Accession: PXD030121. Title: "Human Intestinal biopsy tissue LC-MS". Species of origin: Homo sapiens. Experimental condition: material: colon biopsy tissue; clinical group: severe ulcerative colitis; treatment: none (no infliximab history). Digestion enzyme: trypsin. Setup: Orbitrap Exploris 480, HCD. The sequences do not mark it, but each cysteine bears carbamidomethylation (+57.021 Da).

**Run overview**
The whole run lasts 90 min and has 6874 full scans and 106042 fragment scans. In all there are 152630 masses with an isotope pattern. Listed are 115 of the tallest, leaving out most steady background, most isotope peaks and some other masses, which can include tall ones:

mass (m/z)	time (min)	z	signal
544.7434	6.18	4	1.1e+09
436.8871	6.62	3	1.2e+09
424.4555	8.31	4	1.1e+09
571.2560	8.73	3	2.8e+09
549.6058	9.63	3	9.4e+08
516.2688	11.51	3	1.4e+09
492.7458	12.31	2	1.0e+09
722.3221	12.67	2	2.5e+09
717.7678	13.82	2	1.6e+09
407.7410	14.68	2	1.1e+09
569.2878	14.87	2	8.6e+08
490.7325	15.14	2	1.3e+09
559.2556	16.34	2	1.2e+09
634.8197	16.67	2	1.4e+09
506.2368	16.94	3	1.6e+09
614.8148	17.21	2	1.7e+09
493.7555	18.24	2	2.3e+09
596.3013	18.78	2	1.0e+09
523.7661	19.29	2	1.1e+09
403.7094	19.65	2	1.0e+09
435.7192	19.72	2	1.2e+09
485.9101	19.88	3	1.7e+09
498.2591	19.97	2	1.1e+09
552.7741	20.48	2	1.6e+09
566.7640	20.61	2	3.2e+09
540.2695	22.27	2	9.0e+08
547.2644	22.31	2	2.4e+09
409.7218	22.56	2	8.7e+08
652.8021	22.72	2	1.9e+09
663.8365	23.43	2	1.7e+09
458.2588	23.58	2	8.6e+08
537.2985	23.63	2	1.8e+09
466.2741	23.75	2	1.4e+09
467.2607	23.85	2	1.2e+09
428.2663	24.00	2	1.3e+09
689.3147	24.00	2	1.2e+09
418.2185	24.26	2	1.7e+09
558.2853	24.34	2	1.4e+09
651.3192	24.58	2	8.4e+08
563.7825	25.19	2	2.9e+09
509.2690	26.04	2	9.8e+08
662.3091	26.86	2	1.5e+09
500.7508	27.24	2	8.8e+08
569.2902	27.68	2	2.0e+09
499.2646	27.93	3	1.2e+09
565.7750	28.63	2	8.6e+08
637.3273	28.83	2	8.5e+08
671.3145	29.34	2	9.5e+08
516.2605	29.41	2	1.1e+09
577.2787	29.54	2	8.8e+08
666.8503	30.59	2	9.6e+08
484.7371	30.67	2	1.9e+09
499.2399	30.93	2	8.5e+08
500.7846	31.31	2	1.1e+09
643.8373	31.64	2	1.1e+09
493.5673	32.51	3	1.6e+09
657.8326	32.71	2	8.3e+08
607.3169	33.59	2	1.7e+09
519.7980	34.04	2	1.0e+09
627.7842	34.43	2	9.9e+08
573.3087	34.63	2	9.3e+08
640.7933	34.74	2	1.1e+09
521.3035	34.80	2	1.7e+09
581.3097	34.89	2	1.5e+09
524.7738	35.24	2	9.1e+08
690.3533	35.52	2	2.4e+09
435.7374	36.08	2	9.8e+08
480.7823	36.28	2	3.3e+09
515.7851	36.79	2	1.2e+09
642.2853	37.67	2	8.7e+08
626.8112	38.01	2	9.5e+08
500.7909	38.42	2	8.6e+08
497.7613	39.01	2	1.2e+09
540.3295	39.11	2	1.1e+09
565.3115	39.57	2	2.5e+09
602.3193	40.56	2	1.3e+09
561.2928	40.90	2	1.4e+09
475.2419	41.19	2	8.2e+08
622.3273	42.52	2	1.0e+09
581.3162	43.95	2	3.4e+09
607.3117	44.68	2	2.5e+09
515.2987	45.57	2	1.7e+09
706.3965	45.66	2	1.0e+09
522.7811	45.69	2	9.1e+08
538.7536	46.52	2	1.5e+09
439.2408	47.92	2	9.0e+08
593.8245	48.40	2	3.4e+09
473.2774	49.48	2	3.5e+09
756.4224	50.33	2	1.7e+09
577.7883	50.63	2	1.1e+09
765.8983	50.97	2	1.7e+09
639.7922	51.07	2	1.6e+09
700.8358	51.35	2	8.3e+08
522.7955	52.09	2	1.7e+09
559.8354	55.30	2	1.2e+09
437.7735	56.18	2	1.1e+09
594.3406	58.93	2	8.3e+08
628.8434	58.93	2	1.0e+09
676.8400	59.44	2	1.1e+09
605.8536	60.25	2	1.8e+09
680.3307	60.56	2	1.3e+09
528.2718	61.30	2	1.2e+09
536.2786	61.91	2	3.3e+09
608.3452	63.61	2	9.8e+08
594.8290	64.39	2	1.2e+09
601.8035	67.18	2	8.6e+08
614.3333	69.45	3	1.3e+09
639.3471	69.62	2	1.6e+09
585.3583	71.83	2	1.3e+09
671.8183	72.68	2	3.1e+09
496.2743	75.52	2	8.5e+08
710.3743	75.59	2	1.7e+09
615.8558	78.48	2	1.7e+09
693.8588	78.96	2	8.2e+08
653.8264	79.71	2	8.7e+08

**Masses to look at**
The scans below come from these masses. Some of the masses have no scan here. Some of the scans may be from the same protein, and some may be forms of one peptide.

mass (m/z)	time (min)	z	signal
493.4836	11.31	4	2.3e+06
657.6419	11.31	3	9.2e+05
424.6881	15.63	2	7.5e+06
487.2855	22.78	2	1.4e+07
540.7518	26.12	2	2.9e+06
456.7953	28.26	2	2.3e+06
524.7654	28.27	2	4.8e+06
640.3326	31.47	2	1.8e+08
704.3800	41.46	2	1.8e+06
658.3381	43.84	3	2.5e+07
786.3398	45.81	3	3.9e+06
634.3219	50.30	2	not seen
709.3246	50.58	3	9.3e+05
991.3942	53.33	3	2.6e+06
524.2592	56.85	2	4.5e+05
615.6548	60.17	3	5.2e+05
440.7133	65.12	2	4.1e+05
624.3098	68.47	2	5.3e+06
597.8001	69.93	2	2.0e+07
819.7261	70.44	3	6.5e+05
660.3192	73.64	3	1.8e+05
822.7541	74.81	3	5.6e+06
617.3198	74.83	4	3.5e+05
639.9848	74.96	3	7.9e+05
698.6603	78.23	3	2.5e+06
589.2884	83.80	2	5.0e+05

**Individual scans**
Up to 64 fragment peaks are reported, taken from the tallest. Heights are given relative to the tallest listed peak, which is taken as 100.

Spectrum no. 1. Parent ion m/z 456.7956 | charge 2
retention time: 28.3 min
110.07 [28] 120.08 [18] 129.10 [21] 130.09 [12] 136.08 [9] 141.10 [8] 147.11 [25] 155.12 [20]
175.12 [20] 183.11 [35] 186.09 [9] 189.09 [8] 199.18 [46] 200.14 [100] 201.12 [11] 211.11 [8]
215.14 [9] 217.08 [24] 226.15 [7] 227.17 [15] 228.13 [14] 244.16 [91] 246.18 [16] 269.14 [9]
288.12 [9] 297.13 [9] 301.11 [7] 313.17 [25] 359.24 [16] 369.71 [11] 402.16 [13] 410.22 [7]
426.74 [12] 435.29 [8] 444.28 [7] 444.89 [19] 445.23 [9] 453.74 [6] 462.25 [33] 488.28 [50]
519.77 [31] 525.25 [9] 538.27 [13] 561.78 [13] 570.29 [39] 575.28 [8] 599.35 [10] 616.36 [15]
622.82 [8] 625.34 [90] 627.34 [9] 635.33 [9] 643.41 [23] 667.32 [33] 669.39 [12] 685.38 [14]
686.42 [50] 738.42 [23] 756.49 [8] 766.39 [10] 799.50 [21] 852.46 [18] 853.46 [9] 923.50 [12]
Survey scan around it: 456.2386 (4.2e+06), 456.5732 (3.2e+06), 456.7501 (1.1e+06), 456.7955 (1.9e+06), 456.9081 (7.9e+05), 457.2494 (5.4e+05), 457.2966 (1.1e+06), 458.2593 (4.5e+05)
Sequences that fit:
1. ILAK[+43.0058]SLPK - 90%
Source protein: Adhesion G protein-coupled receptor E5 (ADGRE5, P48960)
Fragment ions:
129.10 y1-H2O
130.09 y1-NH3
147.11 y1
199.18 a2
226.15 b4-H2O^2+
227.17 b2
244.16 y2
444.28 y4
669.39 y6-NH3
686.42 y6
799.50 y7

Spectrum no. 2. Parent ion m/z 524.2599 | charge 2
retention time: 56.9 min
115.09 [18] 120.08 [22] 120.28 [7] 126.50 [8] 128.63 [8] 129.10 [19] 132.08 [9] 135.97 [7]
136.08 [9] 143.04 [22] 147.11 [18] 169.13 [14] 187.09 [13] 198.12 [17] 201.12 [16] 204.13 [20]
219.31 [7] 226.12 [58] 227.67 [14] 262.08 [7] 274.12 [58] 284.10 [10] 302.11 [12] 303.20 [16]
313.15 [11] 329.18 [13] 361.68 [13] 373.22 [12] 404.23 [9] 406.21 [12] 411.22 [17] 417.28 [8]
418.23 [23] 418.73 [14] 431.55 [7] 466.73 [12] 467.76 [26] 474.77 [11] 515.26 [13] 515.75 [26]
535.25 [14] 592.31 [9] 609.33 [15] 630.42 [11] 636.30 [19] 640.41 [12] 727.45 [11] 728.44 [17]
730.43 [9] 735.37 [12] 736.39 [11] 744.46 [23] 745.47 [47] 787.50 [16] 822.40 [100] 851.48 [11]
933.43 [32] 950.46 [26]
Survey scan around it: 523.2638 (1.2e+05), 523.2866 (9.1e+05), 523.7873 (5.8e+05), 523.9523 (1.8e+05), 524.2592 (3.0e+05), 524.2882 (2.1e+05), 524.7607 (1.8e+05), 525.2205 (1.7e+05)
Sequences that fit:
1. PQSVTECVK - 99%
Source protein: Poly(rC)-binding protein 1 (PCBP1, Q15365)
Fragment ions:
129.10 y1-H2O
147.11 y1
198.12 a2
226.12 b2
313.15 b3
406.21 y3
466.73 y8-H2O^2+
515.26 p-H2O^2+
515.75 p-NH3^2+
535.25 y4
636.30 y5
735.37 y6
822.40 y7
933.43 y8-NH3
950.46 y8

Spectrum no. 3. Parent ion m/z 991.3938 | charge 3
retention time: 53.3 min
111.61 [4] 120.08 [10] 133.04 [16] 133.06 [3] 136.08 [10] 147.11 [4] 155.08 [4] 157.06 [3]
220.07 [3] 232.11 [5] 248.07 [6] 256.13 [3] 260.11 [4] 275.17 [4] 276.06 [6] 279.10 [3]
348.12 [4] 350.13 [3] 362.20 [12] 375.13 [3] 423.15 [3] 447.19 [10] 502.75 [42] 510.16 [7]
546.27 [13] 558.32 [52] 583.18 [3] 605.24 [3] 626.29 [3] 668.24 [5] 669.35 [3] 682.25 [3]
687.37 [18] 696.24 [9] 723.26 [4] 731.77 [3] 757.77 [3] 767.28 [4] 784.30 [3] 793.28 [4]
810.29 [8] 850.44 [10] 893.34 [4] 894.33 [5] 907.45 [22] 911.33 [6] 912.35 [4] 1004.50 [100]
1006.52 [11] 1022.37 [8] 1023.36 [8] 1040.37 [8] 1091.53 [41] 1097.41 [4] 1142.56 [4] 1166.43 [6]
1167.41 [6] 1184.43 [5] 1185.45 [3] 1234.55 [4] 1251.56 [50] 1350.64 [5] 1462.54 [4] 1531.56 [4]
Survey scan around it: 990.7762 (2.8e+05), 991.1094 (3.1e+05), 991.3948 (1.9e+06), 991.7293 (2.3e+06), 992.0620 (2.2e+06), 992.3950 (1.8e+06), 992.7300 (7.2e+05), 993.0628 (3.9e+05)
Sequences that fit:
1. FSDCWNTEGSYDCVCSPGYEPVSGAK - 99%
Source protein: Adhesion G protein-coupled receptor E5 (ADGRE5, P48960) (or a close relative)
Fragment ions:
120.08 immonium F
133.04 immonium C(cam)
136.08 immonium Y
147.11 y1
155.08 int PG
220.07 int CS-CO
232.11 int CV-CO
248.07 int CS
260.11 int CV
275.17 y3
276.06 int DC
279.10 int YD
350.13 b3
362.20 y4
375.13 int DCV
423.15 int GSYD
447.19 int PGYE
502.75 y10^2+
510.16 b4
546.27 y11^2+
558.32 y6
626.29 y12^2+
669.35 y7-H2O
687.37 y7
696.24 b5
810.29 b6
850.44 y8
907.45 y9
911.33 b7
1004.50 y10
1022.37 b8-H2O
1023.36 b8-NH3
1040.37 b8
1091.53 y11
1097.41 b9
1166.43 b10-H2O
1184.43 b10
1234.55 y12-NH3
1251.56 y12
1350.64 y13

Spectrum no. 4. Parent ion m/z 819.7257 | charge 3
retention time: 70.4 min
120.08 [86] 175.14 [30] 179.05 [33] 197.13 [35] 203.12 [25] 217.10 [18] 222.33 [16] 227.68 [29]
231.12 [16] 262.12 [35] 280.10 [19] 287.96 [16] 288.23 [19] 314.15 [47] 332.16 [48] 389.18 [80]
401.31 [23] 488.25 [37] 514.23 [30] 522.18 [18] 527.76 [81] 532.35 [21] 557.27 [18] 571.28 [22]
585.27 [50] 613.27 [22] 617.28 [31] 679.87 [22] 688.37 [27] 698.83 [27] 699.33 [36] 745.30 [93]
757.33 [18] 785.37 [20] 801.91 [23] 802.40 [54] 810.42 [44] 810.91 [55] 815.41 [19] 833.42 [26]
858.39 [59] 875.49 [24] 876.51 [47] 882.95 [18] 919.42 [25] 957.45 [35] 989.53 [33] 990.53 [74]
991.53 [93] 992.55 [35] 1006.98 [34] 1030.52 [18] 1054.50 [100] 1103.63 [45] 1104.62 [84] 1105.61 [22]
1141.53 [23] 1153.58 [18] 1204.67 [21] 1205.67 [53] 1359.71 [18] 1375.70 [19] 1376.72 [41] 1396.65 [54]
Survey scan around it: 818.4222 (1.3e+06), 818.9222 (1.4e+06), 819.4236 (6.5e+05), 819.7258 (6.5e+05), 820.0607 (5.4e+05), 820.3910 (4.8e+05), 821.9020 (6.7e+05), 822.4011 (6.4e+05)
Sequences that fit:
1. VMTIPYQPMPASSPVICAGGQD[-18.0106]R - 85%
2. something unlisted - 15%
Source protein: Poly(rC)-binding protein 1 (PCBP1, Q15365)
Fragment ions:
203.12 a2
231.12 b2
314.15 b3-H2O
332.16 b3
389.18 int PYQ
514.23 y5
527.76 y10^2+
571.28 y11^2+
585.27 y6
698.83 y14^2+
699.33 y14^2+ M+1
745.30 y7
815.41 b7-H2O
833.42 b7
858.39 y8
957.45 y9
1006.98 y19^2+
1054.50 y10
1141.53 y11
1396.65 y14

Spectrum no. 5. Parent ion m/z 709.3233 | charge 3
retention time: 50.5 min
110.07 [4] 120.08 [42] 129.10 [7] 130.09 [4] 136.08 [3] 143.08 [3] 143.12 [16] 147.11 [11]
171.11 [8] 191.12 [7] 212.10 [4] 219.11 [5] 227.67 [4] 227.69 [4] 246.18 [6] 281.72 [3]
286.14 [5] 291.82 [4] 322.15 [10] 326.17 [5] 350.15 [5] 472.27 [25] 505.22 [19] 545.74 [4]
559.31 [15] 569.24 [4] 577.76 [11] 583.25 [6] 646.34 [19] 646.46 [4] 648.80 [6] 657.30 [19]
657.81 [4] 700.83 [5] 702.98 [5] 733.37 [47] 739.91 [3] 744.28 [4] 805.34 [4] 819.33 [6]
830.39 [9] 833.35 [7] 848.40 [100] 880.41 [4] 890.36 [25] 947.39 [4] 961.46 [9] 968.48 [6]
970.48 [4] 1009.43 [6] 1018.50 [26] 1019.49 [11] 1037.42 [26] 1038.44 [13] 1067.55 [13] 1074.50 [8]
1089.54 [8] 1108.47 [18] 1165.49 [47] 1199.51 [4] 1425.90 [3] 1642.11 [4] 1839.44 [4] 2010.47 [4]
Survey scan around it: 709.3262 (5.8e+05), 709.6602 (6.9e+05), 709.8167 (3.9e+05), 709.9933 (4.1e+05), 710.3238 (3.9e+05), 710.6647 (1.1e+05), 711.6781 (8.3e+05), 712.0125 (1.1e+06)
Sequences that fit:
1. FAMMHGGTGFAGIDSSSPEVK - 99%
Source protein: Poly(rC)-binding protein 1 (PCBP1, Q15365)
Fragment ions:
110.07 immonium H
120.08 immonium F
129.10 y1-H2O
130.09 y1-NH3
143.12 int GI-CO
147.11 y1
171.11 int GI
191.12 a2
219.11 b2
246.18 y2
322.15 a3
326.17 int PEV
350.15 b3
472.27 y4
559.31 y5
583.25 b12^2+
646.34 y6
733.37 y7
830.39 y8-H2O
833.35 b8
848.40 y8
890.36 b9
1009.43 a10
1018.50 y10
1037.42 b10
1089.54 y11
1108.47 b11
1165.49 b12

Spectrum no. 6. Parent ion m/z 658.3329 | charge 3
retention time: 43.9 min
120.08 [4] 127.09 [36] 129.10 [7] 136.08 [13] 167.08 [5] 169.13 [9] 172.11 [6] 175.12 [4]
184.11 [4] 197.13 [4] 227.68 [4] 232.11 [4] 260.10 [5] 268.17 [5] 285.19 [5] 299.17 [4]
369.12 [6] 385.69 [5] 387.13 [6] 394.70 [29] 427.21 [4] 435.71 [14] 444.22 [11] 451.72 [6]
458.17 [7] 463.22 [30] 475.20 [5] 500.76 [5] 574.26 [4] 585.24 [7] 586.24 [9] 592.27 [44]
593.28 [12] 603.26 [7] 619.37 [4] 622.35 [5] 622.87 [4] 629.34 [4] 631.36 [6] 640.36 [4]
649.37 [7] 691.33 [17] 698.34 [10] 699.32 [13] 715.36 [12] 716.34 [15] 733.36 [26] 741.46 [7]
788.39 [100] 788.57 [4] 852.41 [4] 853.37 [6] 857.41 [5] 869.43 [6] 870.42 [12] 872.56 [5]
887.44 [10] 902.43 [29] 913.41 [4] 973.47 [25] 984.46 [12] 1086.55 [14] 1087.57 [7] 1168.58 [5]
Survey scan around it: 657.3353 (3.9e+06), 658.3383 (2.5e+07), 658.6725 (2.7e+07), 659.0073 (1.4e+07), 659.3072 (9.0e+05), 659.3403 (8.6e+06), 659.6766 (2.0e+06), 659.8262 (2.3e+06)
Sequences that fit:
1. QMSGAQIK[+43.0058]IANPVEGSSGR - 90%
Source protein: Poly(rC)-binding protein 1 (PCBP1, Q15365)
Fragment ions:
169.13 int PV-CO
175.12 y1
197.13 int PV
232.11 a2
260.10 b2
285.19 int IK[+43.0058]
299.17 int IAN
385.69 y8-H2O^2+
387.13 b4-NH3
394.70 y8^2+
435.71 b8-NH3^2+
444.22 b8^2+
451.72 y9^2+
458.17 b5-NH3
463.22 y5
475.20 b5
500.76 b9^2+
574.26 y6-H2O
585.24 b6-H2O
586.24 b6-NH3
592.27 y6
603.26 b6
629.34 y12^2+
691.33 y7
698.34 b7-H2O
699.32 b7-NH3
716.34 b7
788.39 y8
869.43 b8-H2O
870.42 b8-NH3
887.44 b8
902.43 y9
973.47 y10
1086.55 y11
1168.58 b11-NH3

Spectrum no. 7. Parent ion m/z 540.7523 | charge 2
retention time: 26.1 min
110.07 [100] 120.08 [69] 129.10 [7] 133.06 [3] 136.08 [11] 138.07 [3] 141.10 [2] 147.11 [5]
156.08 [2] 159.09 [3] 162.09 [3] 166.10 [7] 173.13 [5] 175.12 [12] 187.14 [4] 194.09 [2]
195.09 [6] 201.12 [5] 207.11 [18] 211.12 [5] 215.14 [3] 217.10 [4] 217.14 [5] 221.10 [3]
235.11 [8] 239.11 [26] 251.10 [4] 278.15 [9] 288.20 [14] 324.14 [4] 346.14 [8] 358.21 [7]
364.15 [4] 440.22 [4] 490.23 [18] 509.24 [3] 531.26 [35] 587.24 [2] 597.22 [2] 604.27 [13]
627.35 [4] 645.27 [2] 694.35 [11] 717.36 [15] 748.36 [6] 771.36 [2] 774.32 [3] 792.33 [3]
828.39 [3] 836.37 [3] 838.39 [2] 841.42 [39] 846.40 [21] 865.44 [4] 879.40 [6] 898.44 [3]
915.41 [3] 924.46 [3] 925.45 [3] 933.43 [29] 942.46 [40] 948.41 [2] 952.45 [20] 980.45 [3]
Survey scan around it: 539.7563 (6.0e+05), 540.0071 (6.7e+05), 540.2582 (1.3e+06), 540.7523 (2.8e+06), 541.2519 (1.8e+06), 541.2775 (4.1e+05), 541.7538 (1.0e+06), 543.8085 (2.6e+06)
Sequences that fit:
1. FSEINPDMK - 99%
Source protein: Adhesion G protein-coupled receptor E5 (ADGRE5, P48960)
Fragment ions:
120.08 immonium F
129.10 y1-H2O
147.11 y1
207.11 a2
235.11 b2
278.15 y2
346.14 b3-H2O
364.15 b3
490.23 y4
587.24 y5-NH3
604.27 y5
717.36 y6
828.39 y7-H2O
846.40 y7
915.41 y8-H2O
933.43 y8

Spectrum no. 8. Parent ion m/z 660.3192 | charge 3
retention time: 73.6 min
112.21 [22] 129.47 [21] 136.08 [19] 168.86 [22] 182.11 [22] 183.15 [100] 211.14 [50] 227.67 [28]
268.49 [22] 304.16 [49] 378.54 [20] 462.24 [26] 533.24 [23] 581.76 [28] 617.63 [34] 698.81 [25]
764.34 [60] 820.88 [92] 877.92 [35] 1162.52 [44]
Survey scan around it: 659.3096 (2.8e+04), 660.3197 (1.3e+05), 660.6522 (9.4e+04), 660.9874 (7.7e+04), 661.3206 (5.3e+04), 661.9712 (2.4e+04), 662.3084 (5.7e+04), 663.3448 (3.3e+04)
Sequences that fit:
1. GAPIIMSFPHFYQADER - 90%
Source protein: Lysosome membrane protein 2 (SCARB2, Q14108)
Fragment ions:
136.08 immonium Y
183.15 int PI-CO
211.14 int PI
304.16 y2
533.24 y8^2+
581.76 y9^2+
617.63 y15^3+
698.81 y11^2+
764.34 y12^2+
820.88 y13^2+
1162.52 y9

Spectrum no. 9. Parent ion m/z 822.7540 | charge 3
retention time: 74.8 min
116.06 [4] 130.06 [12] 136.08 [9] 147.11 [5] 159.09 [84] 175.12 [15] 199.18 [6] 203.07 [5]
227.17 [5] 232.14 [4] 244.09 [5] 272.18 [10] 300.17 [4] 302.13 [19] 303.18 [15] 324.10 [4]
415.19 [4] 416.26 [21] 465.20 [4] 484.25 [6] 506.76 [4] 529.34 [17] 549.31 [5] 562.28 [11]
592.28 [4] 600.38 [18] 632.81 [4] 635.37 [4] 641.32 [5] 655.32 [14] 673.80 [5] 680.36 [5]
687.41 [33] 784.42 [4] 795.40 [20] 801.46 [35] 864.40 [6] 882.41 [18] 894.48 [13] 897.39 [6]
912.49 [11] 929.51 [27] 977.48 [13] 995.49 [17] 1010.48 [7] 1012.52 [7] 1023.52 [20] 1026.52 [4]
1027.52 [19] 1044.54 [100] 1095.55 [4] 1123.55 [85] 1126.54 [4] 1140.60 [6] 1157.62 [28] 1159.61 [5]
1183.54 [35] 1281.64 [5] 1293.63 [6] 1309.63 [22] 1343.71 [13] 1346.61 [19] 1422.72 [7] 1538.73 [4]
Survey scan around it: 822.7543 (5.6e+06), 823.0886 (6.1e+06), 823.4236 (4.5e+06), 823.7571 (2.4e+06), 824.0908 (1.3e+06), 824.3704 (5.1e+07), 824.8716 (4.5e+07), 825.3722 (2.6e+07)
Sequences that fit:
1. ILNAHMDSLQWIDQNSALLQR - 99%
Source protein: Nuclear pore glycoprotein p62 (NUP62, P37198)
Fragment ions:
159.09 immonium W
175.12 y1
199.18 a2
203.07 int DS
227.17 b2
244.09 int DQ
272.18 int WI-CO
300.17 int WI
303.18 y2
415.19 int WID
416.26 y3
529.34 y4
549.31 b5
562.28 b10^2+
600.38 y5
655.32 b11^2+
680.36 b6
687.41 y6
784.42 y7-NH3
801.46 y7
864.40 b8-H2O
882.41 b8
912.49 y8-NH3
929.51 y8
977.48 b9-H2O
995.49 b9
1027.52 y9-NH3
1044.54 y9
1123.55 b10
1140.60 y10-NH3
1157.62 y10
1281.64 a11
1309.63 b11
1343.71 y11
1422.72 b12

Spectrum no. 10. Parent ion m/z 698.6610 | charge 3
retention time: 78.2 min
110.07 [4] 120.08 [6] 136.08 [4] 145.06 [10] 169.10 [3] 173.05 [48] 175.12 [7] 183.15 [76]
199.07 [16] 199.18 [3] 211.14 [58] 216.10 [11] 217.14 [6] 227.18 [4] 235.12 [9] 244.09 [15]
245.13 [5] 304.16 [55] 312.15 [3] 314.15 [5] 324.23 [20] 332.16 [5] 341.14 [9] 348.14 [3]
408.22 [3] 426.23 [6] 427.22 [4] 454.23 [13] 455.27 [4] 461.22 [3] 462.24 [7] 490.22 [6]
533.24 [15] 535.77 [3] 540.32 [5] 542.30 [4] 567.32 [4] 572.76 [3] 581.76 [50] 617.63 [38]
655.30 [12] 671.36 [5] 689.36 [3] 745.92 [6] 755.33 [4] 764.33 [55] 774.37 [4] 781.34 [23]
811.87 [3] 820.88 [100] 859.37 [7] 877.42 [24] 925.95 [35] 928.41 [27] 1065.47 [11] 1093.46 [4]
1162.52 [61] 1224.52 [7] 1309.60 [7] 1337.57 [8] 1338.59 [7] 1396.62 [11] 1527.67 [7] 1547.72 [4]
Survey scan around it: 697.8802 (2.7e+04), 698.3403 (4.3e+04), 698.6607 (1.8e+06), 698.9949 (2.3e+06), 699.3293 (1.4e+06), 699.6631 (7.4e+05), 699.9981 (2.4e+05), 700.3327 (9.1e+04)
Against scan 8, this peptide measures about 115.03 Da heavier. Recurring here: that scan's y2, y8^2+, y9, y9^2+, y12^2+, y13^2+ and y15^3+.
Sequences that fit:
1. N[+0.9840]GAPIIMSFPHFYQADER - 95%
Source protein: Lysosome membrane protein 2 (SCARB2, Q14108)
Fragment ions:
110.07 immonium H
120.08 immonium F
136.08 immonium Y
145.06 a2
169.10 int AP
173.05 b2
175.12 y1
183.15 int PI-CO
199.18 int II-CO
211.14 int PI
216.10 a3
217.14 int IM-CO
227.18 int II
235.12 int PH
244.09 b3
245.13 int IM
304.16 y2
314.15 int IMS-H2O
324.23 int PII
332.16 int IMS
341.14 b4
426.23 a5
454.23 b5
490.22 y4
533.24 y8^2+
542.30 int PIIMS
567.32 b6
572.76 y9-H2O^2+
581.76 y9^2+
617.63 y15^3+
655.30 y10^2+
689.36 int PIIMSF
755.33 y12-H2O^2+
764.33 y12^2+
781.34 y6
811.87 y13-H2O^2+
820.88 y13^2+
877.42 y14^2+
925.95 y15^2+
928.41 y7
1065.47 y8
1162.52 y9
1309.60 y10
1396.62 y11
1527.67 y12

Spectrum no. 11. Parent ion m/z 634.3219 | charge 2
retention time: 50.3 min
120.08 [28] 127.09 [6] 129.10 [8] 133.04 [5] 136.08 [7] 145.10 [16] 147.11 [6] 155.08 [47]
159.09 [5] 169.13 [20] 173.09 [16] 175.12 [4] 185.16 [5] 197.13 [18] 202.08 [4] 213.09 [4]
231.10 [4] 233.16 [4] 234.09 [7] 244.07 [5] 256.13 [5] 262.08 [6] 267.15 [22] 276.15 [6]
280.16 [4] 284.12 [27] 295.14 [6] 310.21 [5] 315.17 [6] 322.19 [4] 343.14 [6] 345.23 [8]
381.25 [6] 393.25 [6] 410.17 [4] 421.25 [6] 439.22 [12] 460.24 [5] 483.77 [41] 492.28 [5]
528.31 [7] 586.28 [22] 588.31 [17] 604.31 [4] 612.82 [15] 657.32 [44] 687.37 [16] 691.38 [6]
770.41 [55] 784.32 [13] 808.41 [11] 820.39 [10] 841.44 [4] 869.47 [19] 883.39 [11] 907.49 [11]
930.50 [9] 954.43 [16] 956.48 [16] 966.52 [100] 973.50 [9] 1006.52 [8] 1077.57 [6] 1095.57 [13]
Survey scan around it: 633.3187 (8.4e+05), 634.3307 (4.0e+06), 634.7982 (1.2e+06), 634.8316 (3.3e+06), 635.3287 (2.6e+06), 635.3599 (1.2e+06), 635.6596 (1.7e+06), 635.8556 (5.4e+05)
Sequences that fit:
1. FFDK[+43.0058]VQDLGR - 75%
2. something unlisted - 25%
Source protein: Adhesion G protein-coupled receptor E5 (ADGRE5, P48960) (or a close relative), if the peptide is right
Fragment ions:
120.08 immonium F
175.12 y1
267.15 a2
295.14 b2
345.23 y3
410.17 b3
460.24 y4
588.31 y5
687.37 y6
841.44 y7-NH3
956.48 y8-NH3
973.50 y8

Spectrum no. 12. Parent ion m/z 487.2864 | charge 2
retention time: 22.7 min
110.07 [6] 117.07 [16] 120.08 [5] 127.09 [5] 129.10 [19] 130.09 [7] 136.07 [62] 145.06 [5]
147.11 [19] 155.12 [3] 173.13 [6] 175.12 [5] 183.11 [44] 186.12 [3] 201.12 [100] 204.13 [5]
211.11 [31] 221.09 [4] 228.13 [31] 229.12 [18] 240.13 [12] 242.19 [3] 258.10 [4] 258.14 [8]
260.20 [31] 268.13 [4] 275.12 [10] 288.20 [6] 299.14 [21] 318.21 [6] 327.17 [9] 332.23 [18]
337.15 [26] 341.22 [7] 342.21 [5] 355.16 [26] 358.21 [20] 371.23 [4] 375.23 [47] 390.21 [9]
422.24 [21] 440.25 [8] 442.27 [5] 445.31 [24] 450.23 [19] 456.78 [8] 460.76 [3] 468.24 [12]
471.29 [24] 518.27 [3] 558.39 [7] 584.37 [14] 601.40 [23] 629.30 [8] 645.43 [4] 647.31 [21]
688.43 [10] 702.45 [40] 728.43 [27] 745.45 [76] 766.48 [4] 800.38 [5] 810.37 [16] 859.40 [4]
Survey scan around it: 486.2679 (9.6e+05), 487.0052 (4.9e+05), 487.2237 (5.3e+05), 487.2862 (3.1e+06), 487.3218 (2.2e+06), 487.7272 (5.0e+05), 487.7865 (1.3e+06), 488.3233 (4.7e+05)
Sequences that fit:
1. EVGSIIGK[+43.0058]K - 90%
Source protein: Poly(rC)-binding protein 1 (PCBP1, Q15365) (or a close relative)
Fragment ions:
117.07 int GS-CO
129.10 y1-H2O
130.09 y1-NH3
145.06 int GS
147.11 y1
201.12 a2
211.11 b2-H2O
229.12 b2
258.14 a3
268.13 b3-H2O
318.21 y2
342.21 int IGK[+43.0058]
355.16 b4-H2O
358.21 y3-NH3
371.23 int GSII
375.23 y3
468.24 b5-H2O
471.29 y4-NH3
584.37 y5-NH3
601.40 y5
688.43 y6
728.43 y7-NH3
745.45 y7

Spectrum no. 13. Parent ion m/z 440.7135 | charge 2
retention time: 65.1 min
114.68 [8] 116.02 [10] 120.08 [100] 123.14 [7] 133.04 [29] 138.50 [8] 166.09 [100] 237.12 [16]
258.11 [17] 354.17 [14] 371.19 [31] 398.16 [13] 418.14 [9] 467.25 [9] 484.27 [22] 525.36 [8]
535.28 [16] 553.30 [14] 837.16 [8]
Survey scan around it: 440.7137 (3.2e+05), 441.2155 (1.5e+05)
Sequences that fit:
1. QELLCAF - 99%
Source protein: Adhesion G protein-coupled receptor E5 (ADGRE5, P48960)
Fragment ions:
120.08 immonium F
133.04 immonium C(cam)
166.09 y1
237.12 y2
258.11 b2
354.17 b3-NH3
371.19 b3
467.25 b4-NH3
484.27 b4

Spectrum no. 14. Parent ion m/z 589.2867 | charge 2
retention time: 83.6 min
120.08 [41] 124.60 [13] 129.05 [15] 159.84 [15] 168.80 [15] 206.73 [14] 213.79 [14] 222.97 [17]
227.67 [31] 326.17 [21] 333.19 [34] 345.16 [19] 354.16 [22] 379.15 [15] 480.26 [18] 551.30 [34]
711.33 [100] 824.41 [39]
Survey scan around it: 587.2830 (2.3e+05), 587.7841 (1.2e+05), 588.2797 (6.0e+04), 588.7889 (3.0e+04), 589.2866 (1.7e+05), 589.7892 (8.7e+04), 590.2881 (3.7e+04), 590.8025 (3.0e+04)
Sequences that fit:
1. [-17.0265]-QELLCAFWK - 99%
Source protein: Adhesion G protein-coupled receptor E5 (ADGRE5, P48960)
Fragment ions:
120.08 immonium F
326.17 a3
333.19 y2
345.16 int LCA
354.16 b3
480.26 y3
551.30 y4
711.33 y5
824.41 y6

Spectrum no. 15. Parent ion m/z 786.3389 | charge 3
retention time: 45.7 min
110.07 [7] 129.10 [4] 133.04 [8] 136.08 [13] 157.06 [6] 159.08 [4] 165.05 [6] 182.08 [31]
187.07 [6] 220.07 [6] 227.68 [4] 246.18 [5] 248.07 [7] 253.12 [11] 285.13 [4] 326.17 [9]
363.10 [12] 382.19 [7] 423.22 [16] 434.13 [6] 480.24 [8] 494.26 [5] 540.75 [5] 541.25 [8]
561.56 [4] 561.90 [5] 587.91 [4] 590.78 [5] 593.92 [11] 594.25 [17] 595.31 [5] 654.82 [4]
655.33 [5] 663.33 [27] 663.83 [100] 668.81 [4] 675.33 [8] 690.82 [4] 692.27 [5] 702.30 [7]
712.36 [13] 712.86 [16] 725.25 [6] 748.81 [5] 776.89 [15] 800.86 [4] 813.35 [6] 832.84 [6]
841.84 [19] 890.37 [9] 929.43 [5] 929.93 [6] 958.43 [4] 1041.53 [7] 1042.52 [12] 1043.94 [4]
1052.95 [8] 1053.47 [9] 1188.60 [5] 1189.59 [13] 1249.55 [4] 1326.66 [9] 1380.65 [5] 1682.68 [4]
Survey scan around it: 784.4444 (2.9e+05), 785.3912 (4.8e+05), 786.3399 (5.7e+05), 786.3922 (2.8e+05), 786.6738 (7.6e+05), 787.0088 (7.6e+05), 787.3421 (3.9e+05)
Sequences that fit:
1. CSDAAGYPHATHDLEGPPLDAY - 90%
Source protein: Poly(rC)-binding protein 1 (PCBP1, Q15365)
Fragment ions:
110.07 immonium H
133.04 a1
136.08 immonium Y
182.08 y1
220.07 a2
248.07 b2
253.12 y2
326.17 int PLD
363.10 b3
423.22 int PPLD
434.13 b4
494.26 int PPLDA
675.33 y6
690.82 y13-H2O^2+
692.27 b13^2+
725.25 b7
748.81 b14^2+
832.84 b16-H2O^2+
841.84 b16^2+
890.37 b17^2+
1043.94 b20-H2O^2+
1052.95 b20^2+
1380.65 y13-H2O
1682.68 b16

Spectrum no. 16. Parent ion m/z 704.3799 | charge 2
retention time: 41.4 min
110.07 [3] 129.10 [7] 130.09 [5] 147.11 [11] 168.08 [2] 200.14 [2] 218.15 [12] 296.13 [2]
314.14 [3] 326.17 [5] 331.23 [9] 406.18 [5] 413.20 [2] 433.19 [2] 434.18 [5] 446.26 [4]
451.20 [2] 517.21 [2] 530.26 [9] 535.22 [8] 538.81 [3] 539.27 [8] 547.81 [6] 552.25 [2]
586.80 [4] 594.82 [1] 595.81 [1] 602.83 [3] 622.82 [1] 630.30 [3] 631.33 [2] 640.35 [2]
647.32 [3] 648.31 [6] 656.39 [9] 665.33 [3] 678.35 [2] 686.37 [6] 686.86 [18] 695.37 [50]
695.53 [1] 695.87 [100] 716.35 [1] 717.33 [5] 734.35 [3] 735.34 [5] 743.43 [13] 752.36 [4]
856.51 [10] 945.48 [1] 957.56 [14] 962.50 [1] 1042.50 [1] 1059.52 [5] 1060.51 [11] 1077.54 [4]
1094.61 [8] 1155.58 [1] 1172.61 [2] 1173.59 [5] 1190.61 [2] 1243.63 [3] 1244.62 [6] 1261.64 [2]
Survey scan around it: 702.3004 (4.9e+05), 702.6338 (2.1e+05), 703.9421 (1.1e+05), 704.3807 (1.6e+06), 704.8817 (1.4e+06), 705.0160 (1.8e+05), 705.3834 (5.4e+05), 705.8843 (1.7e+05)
Sequences that fit:
1. QGQHTISPLDLAK - 99%
Source protein: Poly(rC)-binding protein 1 (PCBP1, Q15365)
Fragment ions:
110.07 immonium H
129.10 y1-H2O
130.09 y1-NH3
147.11 y1
168.08 b2-H2O
200.14 y2-H2O
218.15 y2
296.13 b3-H2O
314.14 b3
326.17 int PLD
331.23 y3
413.20 int SPLD
433.19 b4-H2O
434.18 b4-NH3
446.26 y4
451.20 b4
530.26 b10-H2O^2+
535.22 b5-NH3
538.81 y10-H2O^2+
539.27 b10^2+
547.81 y10^2+
552.25 b5
586.80 b11-H2O^2+
595.81 b11^2+
602.83 y11-H2O^2+
631.33 b12^2+
640.35 y12^2+
647.32 b6-H2O
648.31 b6-NH3
656.39 y6
665.33 b6
695.37 p-H2O^2+
695.87 p-NH3^2+
734.35 b7-H2O
735.34 b7-NH3
743.43 y7
752.36 b7
856.51 y8
957.56 y9
962.50 b9
1059.52 b10-H2O
1060.51 b10-NH3
1094.61 y10
1172.61 b11-H2O
1173.59 b11-NH3
1190.61 b11
1243.63 b12-H2O
1244.62 b12-NH3
1261.64 b12

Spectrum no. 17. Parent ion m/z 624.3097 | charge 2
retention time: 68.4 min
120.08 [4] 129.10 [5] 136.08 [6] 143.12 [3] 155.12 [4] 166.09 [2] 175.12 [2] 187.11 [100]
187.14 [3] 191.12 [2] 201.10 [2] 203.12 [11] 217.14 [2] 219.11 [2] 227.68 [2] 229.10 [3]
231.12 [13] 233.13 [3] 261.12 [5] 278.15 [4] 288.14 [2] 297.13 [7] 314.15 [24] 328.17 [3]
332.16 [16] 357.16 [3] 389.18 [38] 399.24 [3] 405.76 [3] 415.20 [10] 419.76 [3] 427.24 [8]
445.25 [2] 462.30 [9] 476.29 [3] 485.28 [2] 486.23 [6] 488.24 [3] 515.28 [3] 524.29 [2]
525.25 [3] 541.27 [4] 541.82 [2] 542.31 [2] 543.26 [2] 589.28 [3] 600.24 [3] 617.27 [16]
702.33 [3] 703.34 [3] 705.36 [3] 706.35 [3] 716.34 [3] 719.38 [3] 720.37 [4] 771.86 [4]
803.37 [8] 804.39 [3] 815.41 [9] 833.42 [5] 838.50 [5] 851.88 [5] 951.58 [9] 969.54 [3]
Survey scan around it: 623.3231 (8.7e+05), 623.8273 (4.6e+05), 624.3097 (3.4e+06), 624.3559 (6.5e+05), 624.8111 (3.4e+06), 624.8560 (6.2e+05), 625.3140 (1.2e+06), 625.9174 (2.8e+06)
Relative to scan 4, this peptide measures about 1209.55 Da lighter. The peaks in common include scan 4's b2, b3 and b7. Shifted by that mass: that scan's y14 to 187.11 (y2 here).
Sequences that fit:
1. VMTIPYQPMPA - 99%
Source protein: Poly(rC)-binding protein 1 (PCBP1, Q15365)
Fragment ions:
136.08 immonium Y
187.11 y2
201.10 int PM-CO
203.12 a2
229.10 int PM
231.12 b2
233.13 int PY-CO
261.12 int PY
314.15 b3-H2O
332.16 b3
357.16 int QPM
389.18 int PYQ
415.20 y4
427.24 b4-H2O
445.25 b4
486.23 int PYQP
524.29 b5-H2O
543.26 y5
617.27 int PYQPM
705.36 b6
803.37 y7
815.41 b7-H2O
833.42 b7

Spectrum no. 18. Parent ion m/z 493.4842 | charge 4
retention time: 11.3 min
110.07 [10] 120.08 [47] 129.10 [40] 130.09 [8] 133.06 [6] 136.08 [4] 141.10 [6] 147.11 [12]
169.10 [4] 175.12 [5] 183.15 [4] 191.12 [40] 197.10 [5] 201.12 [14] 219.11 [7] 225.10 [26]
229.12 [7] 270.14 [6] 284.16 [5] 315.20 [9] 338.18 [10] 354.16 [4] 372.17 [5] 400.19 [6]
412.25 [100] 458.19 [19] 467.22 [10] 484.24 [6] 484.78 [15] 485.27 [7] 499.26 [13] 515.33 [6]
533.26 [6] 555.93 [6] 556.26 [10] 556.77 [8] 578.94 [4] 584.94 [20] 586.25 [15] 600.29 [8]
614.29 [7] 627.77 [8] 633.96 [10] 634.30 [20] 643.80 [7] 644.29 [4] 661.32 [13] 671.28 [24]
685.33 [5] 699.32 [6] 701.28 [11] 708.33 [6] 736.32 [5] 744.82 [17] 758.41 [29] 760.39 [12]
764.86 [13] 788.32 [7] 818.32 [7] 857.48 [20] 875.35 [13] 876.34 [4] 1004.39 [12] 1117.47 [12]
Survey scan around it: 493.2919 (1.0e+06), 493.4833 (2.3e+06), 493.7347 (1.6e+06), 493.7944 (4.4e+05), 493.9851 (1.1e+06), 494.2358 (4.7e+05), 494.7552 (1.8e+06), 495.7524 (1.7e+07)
Sequences that fit:
1. AFSHLESSDGEAGRDPPAK - 99%
Source protein: Adhesion G protein-coupled receptor E5 (ADGRE5, P48960)
Fragment ions:
110.07 immonium H
120.08 immonium F
129.10 y1-H2O
130.09 y1-NH3
141.10 int PA-CO
147.11 y1
169.10 int PA
191.12 a2
197.10 int SH-CO
201.12 y2-NH3
219.11 b2
225.10 int SH
315.20 y3
338.18 int SHL
354.16 int FSH-H2O
372.17 int FSH
400.19 int AGRD
412.25 y4
467.22 int SHLE
499.26 y10^2+
555.93 y16^3+
556.26 y16^3+ M+1
556.77 y11^2+
584.94 y17^3+
600.29 y12^2+
633.96 y18^3+
634.30 y18^3+ M+1
643.80 y13^2+
685.33 b6
699.32 y14-H2O^2+
708.33 y14^2+
764.86 y15^2+

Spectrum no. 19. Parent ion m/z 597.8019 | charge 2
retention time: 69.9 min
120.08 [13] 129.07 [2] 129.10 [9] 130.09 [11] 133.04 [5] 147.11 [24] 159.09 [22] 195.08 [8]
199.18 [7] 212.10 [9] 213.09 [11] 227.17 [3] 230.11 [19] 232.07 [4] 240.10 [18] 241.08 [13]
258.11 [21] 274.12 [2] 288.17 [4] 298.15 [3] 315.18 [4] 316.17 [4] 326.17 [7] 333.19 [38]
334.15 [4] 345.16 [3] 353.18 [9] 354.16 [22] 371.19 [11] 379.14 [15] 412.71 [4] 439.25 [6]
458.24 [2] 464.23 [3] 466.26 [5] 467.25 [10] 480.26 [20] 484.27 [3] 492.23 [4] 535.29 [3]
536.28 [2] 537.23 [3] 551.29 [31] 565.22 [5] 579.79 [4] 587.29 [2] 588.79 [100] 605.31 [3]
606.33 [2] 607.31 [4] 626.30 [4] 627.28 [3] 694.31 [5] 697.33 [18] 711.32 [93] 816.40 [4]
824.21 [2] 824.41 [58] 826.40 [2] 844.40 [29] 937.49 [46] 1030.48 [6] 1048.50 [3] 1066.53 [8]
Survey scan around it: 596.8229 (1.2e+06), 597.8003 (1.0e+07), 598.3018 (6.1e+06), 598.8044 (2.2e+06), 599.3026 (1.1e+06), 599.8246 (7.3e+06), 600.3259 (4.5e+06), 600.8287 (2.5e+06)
Compared with scan 14, the neutral mass is about 17.03 Da heavier. Shared peaks include scan 14's y2, y3, y4, y5 and y6. Shifted by that mass: scan 14's b3 to 371.19.
Sequences that fit:
1. QELLCAFWK - 99%
Source protein: Adhesion G protein-coupled receptor E5 (ADGRE5, P48960)
Fragment ions:
120.08 immonium F
129.10 y1-H2O
130.09 y1-NH3
133.04 immonium C(cam)
147.11 y1
159.09 immonium W
199.18 int LL-CO
227.17 int LL
230.11 a2
232.07 int CA
240.10 b2-H2O
241.08 b2-NH3
258.11 b2
274.12 int LC
315.18 y2-H2O
316.17 y2-NH3
333.19 y2
334.15 int FW
345.16 int LCA
353.18 b3-H2O
354.16 b3-NH3
371.19 b3
379.14 int CAF
412.71 y6^2+
458.24 int LLCA
466.26 b4-H2O
467.25 b4-NH3
480.26 y3
484.27 b4
492.23 int LCAF
551.29 y4
565.22 int CAFW
588.79 p-H2O^2+
626.30 b5-H2O
697.33 b6-H2O
711.32 y5
824.41 y6
844.40 b7-H2O
937.49 y7
1030.48 b8-H2O
1066.53 y8

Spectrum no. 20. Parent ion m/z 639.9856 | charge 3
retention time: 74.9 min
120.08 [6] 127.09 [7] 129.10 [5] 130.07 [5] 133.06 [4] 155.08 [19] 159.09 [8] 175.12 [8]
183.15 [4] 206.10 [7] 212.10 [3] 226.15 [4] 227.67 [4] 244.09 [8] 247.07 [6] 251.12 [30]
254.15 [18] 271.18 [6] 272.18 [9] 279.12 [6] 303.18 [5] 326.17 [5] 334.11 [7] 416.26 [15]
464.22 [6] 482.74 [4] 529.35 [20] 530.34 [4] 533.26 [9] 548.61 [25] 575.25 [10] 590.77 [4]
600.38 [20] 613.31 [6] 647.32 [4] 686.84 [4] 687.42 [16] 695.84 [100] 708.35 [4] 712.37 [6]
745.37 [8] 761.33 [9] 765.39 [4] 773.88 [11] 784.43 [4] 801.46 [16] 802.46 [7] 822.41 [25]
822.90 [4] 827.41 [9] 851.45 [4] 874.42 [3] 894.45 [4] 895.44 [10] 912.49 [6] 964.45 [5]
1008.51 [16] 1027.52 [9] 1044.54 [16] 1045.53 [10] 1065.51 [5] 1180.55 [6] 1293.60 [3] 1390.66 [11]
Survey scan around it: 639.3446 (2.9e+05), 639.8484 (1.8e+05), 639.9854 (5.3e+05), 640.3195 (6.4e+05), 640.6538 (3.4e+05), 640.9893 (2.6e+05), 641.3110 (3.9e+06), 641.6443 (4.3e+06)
Relative to scan 9, this peptide measures about 548.31 Da lighter. Recurring here: that scan's y1, y2, y3, y4, y5, y6, y7 and y9. Moved by the same mass: that scan's b8 to 334.11 (b3 here), b10 to 575.25 (b5 here), b11 to 761.33 (b6 here), b12 to 874.42 (b7 here).
Sequences that fit:
1. MDSLQWIDQNSALLQR - 99%
Source protein: Nuclear pore glycoprotein p62 (NUP62, P37198)
Fragment ions:
159.09 immonium W
175.12 y1
247.07 b2
303.18 y2
334.11 b3
416.26 y3
529.35 y4
575.25 b5
600.38 y5
687.42 y6
761.33 b6
784.43 y7-NH3
801.46 y7
874.42 b7
912.49 y8-NH3
1027.52 y9-NH3
1044.54 y9

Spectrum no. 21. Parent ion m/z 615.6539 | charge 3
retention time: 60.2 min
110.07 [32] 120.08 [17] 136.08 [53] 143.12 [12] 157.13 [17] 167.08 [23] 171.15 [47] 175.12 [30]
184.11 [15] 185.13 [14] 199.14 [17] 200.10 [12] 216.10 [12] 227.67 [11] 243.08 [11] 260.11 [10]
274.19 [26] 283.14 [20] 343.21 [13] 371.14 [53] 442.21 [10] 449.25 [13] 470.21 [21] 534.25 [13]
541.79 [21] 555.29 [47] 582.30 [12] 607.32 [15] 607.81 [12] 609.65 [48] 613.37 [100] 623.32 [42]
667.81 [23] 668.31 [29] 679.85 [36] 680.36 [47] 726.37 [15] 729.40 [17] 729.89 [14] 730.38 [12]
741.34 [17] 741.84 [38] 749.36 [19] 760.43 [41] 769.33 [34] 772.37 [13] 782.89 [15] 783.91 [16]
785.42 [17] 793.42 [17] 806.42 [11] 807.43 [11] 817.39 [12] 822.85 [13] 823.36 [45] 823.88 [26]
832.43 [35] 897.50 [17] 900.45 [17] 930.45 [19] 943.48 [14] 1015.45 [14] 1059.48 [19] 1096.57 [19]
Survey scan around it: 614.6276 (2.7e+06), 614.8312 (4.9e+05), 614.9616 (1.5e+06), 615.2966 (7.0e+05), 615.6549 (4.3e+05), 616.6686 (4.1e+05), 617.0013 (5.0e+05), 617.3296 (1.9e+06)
Sequences that fit:
1. QMQVLYGQHFPIEVR - 99%
Source protein: Signal transducer and activator of transcription 5A (STAT5A, P42229)
Fragment ions:
110.07 immonium H
120.08 immonium F
136.08 immonium Y
175.12 y1
243.08 b2-NH3
260.11 b2
274.19 y2
371.14 b3-NH3
449.25 y7^2+
470.21 b4-NH3
534.25 b9-H2O^2+
541.79 y9^2+
582.30 b5-H2O
609.65 p-H2O^3+
613.37 y5
623.32 y10^2+
679.85 y11^2+
680.36 y11^2+ M+1
729.40 y12^2+
760.43 y6
793.42 y13^2+
897.50 y7
930.45 b8-H2O

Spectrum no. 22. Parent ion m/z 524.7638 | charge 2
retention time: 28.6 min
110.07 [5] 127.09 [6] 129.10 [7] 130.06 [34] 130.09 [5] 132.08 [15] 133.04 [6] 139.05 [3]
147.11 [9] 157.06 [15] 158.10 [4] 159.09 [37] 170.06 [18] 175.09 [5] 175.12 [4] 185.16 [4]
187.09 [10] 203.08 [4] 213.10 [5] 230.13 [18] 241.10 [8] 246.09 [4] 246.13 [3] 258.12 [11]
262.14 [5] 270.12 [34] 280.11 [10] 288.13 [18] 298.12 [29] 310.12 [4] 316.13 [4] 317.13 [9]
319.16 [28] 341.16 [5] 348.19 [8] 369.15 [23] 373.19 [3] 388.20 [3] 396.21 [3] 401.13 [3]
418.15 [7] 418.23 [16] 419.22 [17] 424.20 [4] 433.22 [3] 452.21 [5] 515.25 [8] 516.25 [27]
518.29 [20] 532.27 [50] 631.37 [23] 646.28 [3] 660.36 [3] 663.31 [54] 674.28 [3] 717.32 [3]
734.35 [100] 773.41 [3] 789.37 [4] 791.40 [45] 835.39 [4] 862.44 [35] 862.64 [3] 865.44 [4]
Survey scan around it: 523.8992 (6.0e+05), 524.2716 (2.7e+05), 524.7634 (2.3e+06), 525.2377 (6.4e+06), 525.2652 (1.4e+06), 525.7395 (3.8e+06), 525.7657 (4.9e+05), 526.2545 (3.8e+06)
Sequences that fit:
1. WACLVAGGSK - 99%
Source protein: Adhesion G protein-coupled receptor E5 (ADGRE5, P48960)
Fragment ions:
129.10 y1-H2O
130.09 y1-NH3
133.04 immonium C(cam)
147.11 y1
159.09 immonium W
230.13 a2
258.12 b2
348.19 y4
373.19 int CLV
396.21 y8^2+
418.15 b3
419.22 y5
516.25 p-NH3^2+
518.29 y6
631.37 y7
791.40 y8
862.44 y9
Likely interfering peptide: EWAMNVGDK, 2+, precursor 525.24. Ions: y2 262.14, b2 316.13, y3 319.16, y4 418.23, y5 532.27, y6 663.31, y7 734.35

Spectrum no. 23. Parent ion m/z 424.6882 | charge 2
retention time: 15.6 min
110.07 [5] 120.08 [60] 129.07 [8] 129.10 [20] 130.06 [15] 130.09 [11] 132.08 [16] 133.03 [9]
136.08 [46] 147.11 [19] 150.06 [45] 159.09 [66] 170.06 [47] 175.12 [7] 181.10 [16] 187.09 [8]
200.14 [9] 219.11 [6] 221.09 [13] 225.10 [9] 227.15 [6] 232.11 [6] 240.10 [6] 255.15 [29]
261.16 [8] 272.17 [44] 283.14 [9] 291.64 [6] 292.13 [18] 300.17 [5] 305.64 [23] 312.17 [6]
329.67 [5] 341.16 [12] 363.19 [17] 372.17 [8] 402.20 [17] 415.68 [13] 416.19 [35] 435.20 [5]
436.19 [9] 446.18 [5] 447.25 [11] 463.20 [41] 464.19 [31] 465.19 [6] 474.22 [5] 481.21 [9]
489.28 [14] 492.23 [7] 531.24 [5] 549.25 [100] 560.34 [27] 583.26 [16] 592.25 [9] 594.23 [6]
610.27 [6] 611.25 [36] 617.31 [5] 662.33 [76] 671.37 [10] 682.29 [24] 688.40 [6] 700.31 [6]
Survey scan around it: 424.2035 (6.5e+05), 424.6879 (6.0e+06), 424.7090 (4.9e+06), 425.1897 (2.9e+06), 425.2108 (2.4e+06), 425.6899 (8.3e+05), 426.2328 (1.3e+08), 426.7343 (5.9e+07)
Sequences that fit:
1. QQSHFAM - 95%
Source protein: Poly(rC)-binding protein 1 (PCBP1, Q15365)
Fragment ions:
110.07 immonium H
120.08 immonium F
150.06 y1
221.09 y2
232.11 b4-H2O^2+
240.10 b2-NH3
305.64 b5-H2O^2+
341.16 b6-H2O^2+
372.17 int SHF
415.68 p-H2O^2+
463.20 b4-H2O
464.19 b4-NH3
481.21 b4
592.25 y5
610.27 b5-H2O
611.25 b5-NH3
682.29 b6-NH3

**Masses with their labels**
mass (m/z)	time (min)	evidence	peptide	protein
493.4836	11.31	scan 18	AFSHLESSDGEAGRDPPAK	ADGRE5
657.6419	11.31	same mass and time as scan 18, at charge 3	AFSHLESSDGEAGRDPPAK	ADGRE5
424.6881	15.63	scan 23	QQSHFAM	PCBP1
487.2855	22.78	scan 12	EVGSIIGK[+43.0058]K	PCBP1 (or a close relative)
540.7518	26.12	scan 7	FSEINPDMK	ADGRE5
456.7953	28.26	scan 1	ILAK[+43.0058]SLPK	ADGRE5
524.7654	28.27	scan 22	WACLVAGGSK	ADGRE5
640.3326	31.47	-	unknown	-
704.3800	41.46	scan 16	QGQHTISPLDLAK	PCBP1
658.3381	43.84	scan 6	QMSGAQIK[+43.0058]IANPVEGSSGR	PCBP1
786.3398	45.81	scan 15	CSDAAGYPHATHDLEGPPLDAY	PCBP1
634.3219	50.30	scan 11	FFDK[+43.0058]VQDLGR (uncertain)	ADGRE5 (or a close relative), if the peptide is right
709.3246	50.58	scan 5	FAMMHGGTGFAGIDSSSPEVK	PCBP1
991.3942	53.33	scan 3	FSDCWNTEGSYDCVCSPGYEPVSGAK	ADGRE5 (or a close relative)
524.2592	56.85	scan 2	PQSVTECVK	PCBP1
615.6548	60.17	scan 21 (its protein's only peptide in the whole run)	QMQVLYGQHFPIEVR	STAT5A (rests on one peptide)
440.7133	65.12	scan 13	QELLCAF	ADGRE5
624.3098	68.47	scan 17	VMTIPYQPMPA	PCBP1
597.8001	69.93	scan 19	QELLCAFWK	ADGRE5
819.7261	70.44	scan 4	VMTIPYQPMPASSPVICAGGQD[-18.0106]R	PCBP1
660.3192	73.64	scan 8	GAPIIMSFPHFYQADER	SCARB2
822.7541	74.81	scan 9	ILNAHMDSLQWIDQNSALLQR	NUP62
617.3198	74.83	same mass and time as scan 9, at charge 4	ILNAHMDSLQWIDQNSALLQR	NUP62
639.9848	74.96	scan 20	MDSLQWIDQNSALLQR	NUP62
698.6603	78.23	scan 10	N[+0.9840]GAPIIMSFPHFYQADER	SCARB2
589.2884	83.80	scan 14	[-17.0265]-QELLCAFWK	ADGRE5

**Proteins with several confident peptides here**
- Scans 1, 3, 7, 13, 14, 18, 19 and 22: 7 peptides of Adhesion G protein-coupled receptor E5 (ADGRE5, P48960). These scans cover residues 79-104, 340-347, 465-483, 491-499, 722-730 and 800-809 of its 835 residues. 1 of the peptides could also come from a close relative. Scan 11 may belong here too.
- Scans 2, 4, 5, 6, 12, 15, 16, 17 and 23: 9 peptides of Poly(rC)-binding protein 1 (PCBP1, Q15365). These scans cover residues 24-32, 152-160, 178-222, 225-237, 244-268 and 307-325 of its 356 residues. 1 of the peptides could also come from a close relative.
- Scans 8 and 10: 2 peptides of Lysosome membrane protein 2 (SCARB2, Q14108). These scans cover residues 331-348 of its 478 residues.
- Scans 9 and 20: 2 peptides of Nuclear pore glycoprotein p62 (NUP62, P37198). These scans cover residues 477-497 of its 522 residues.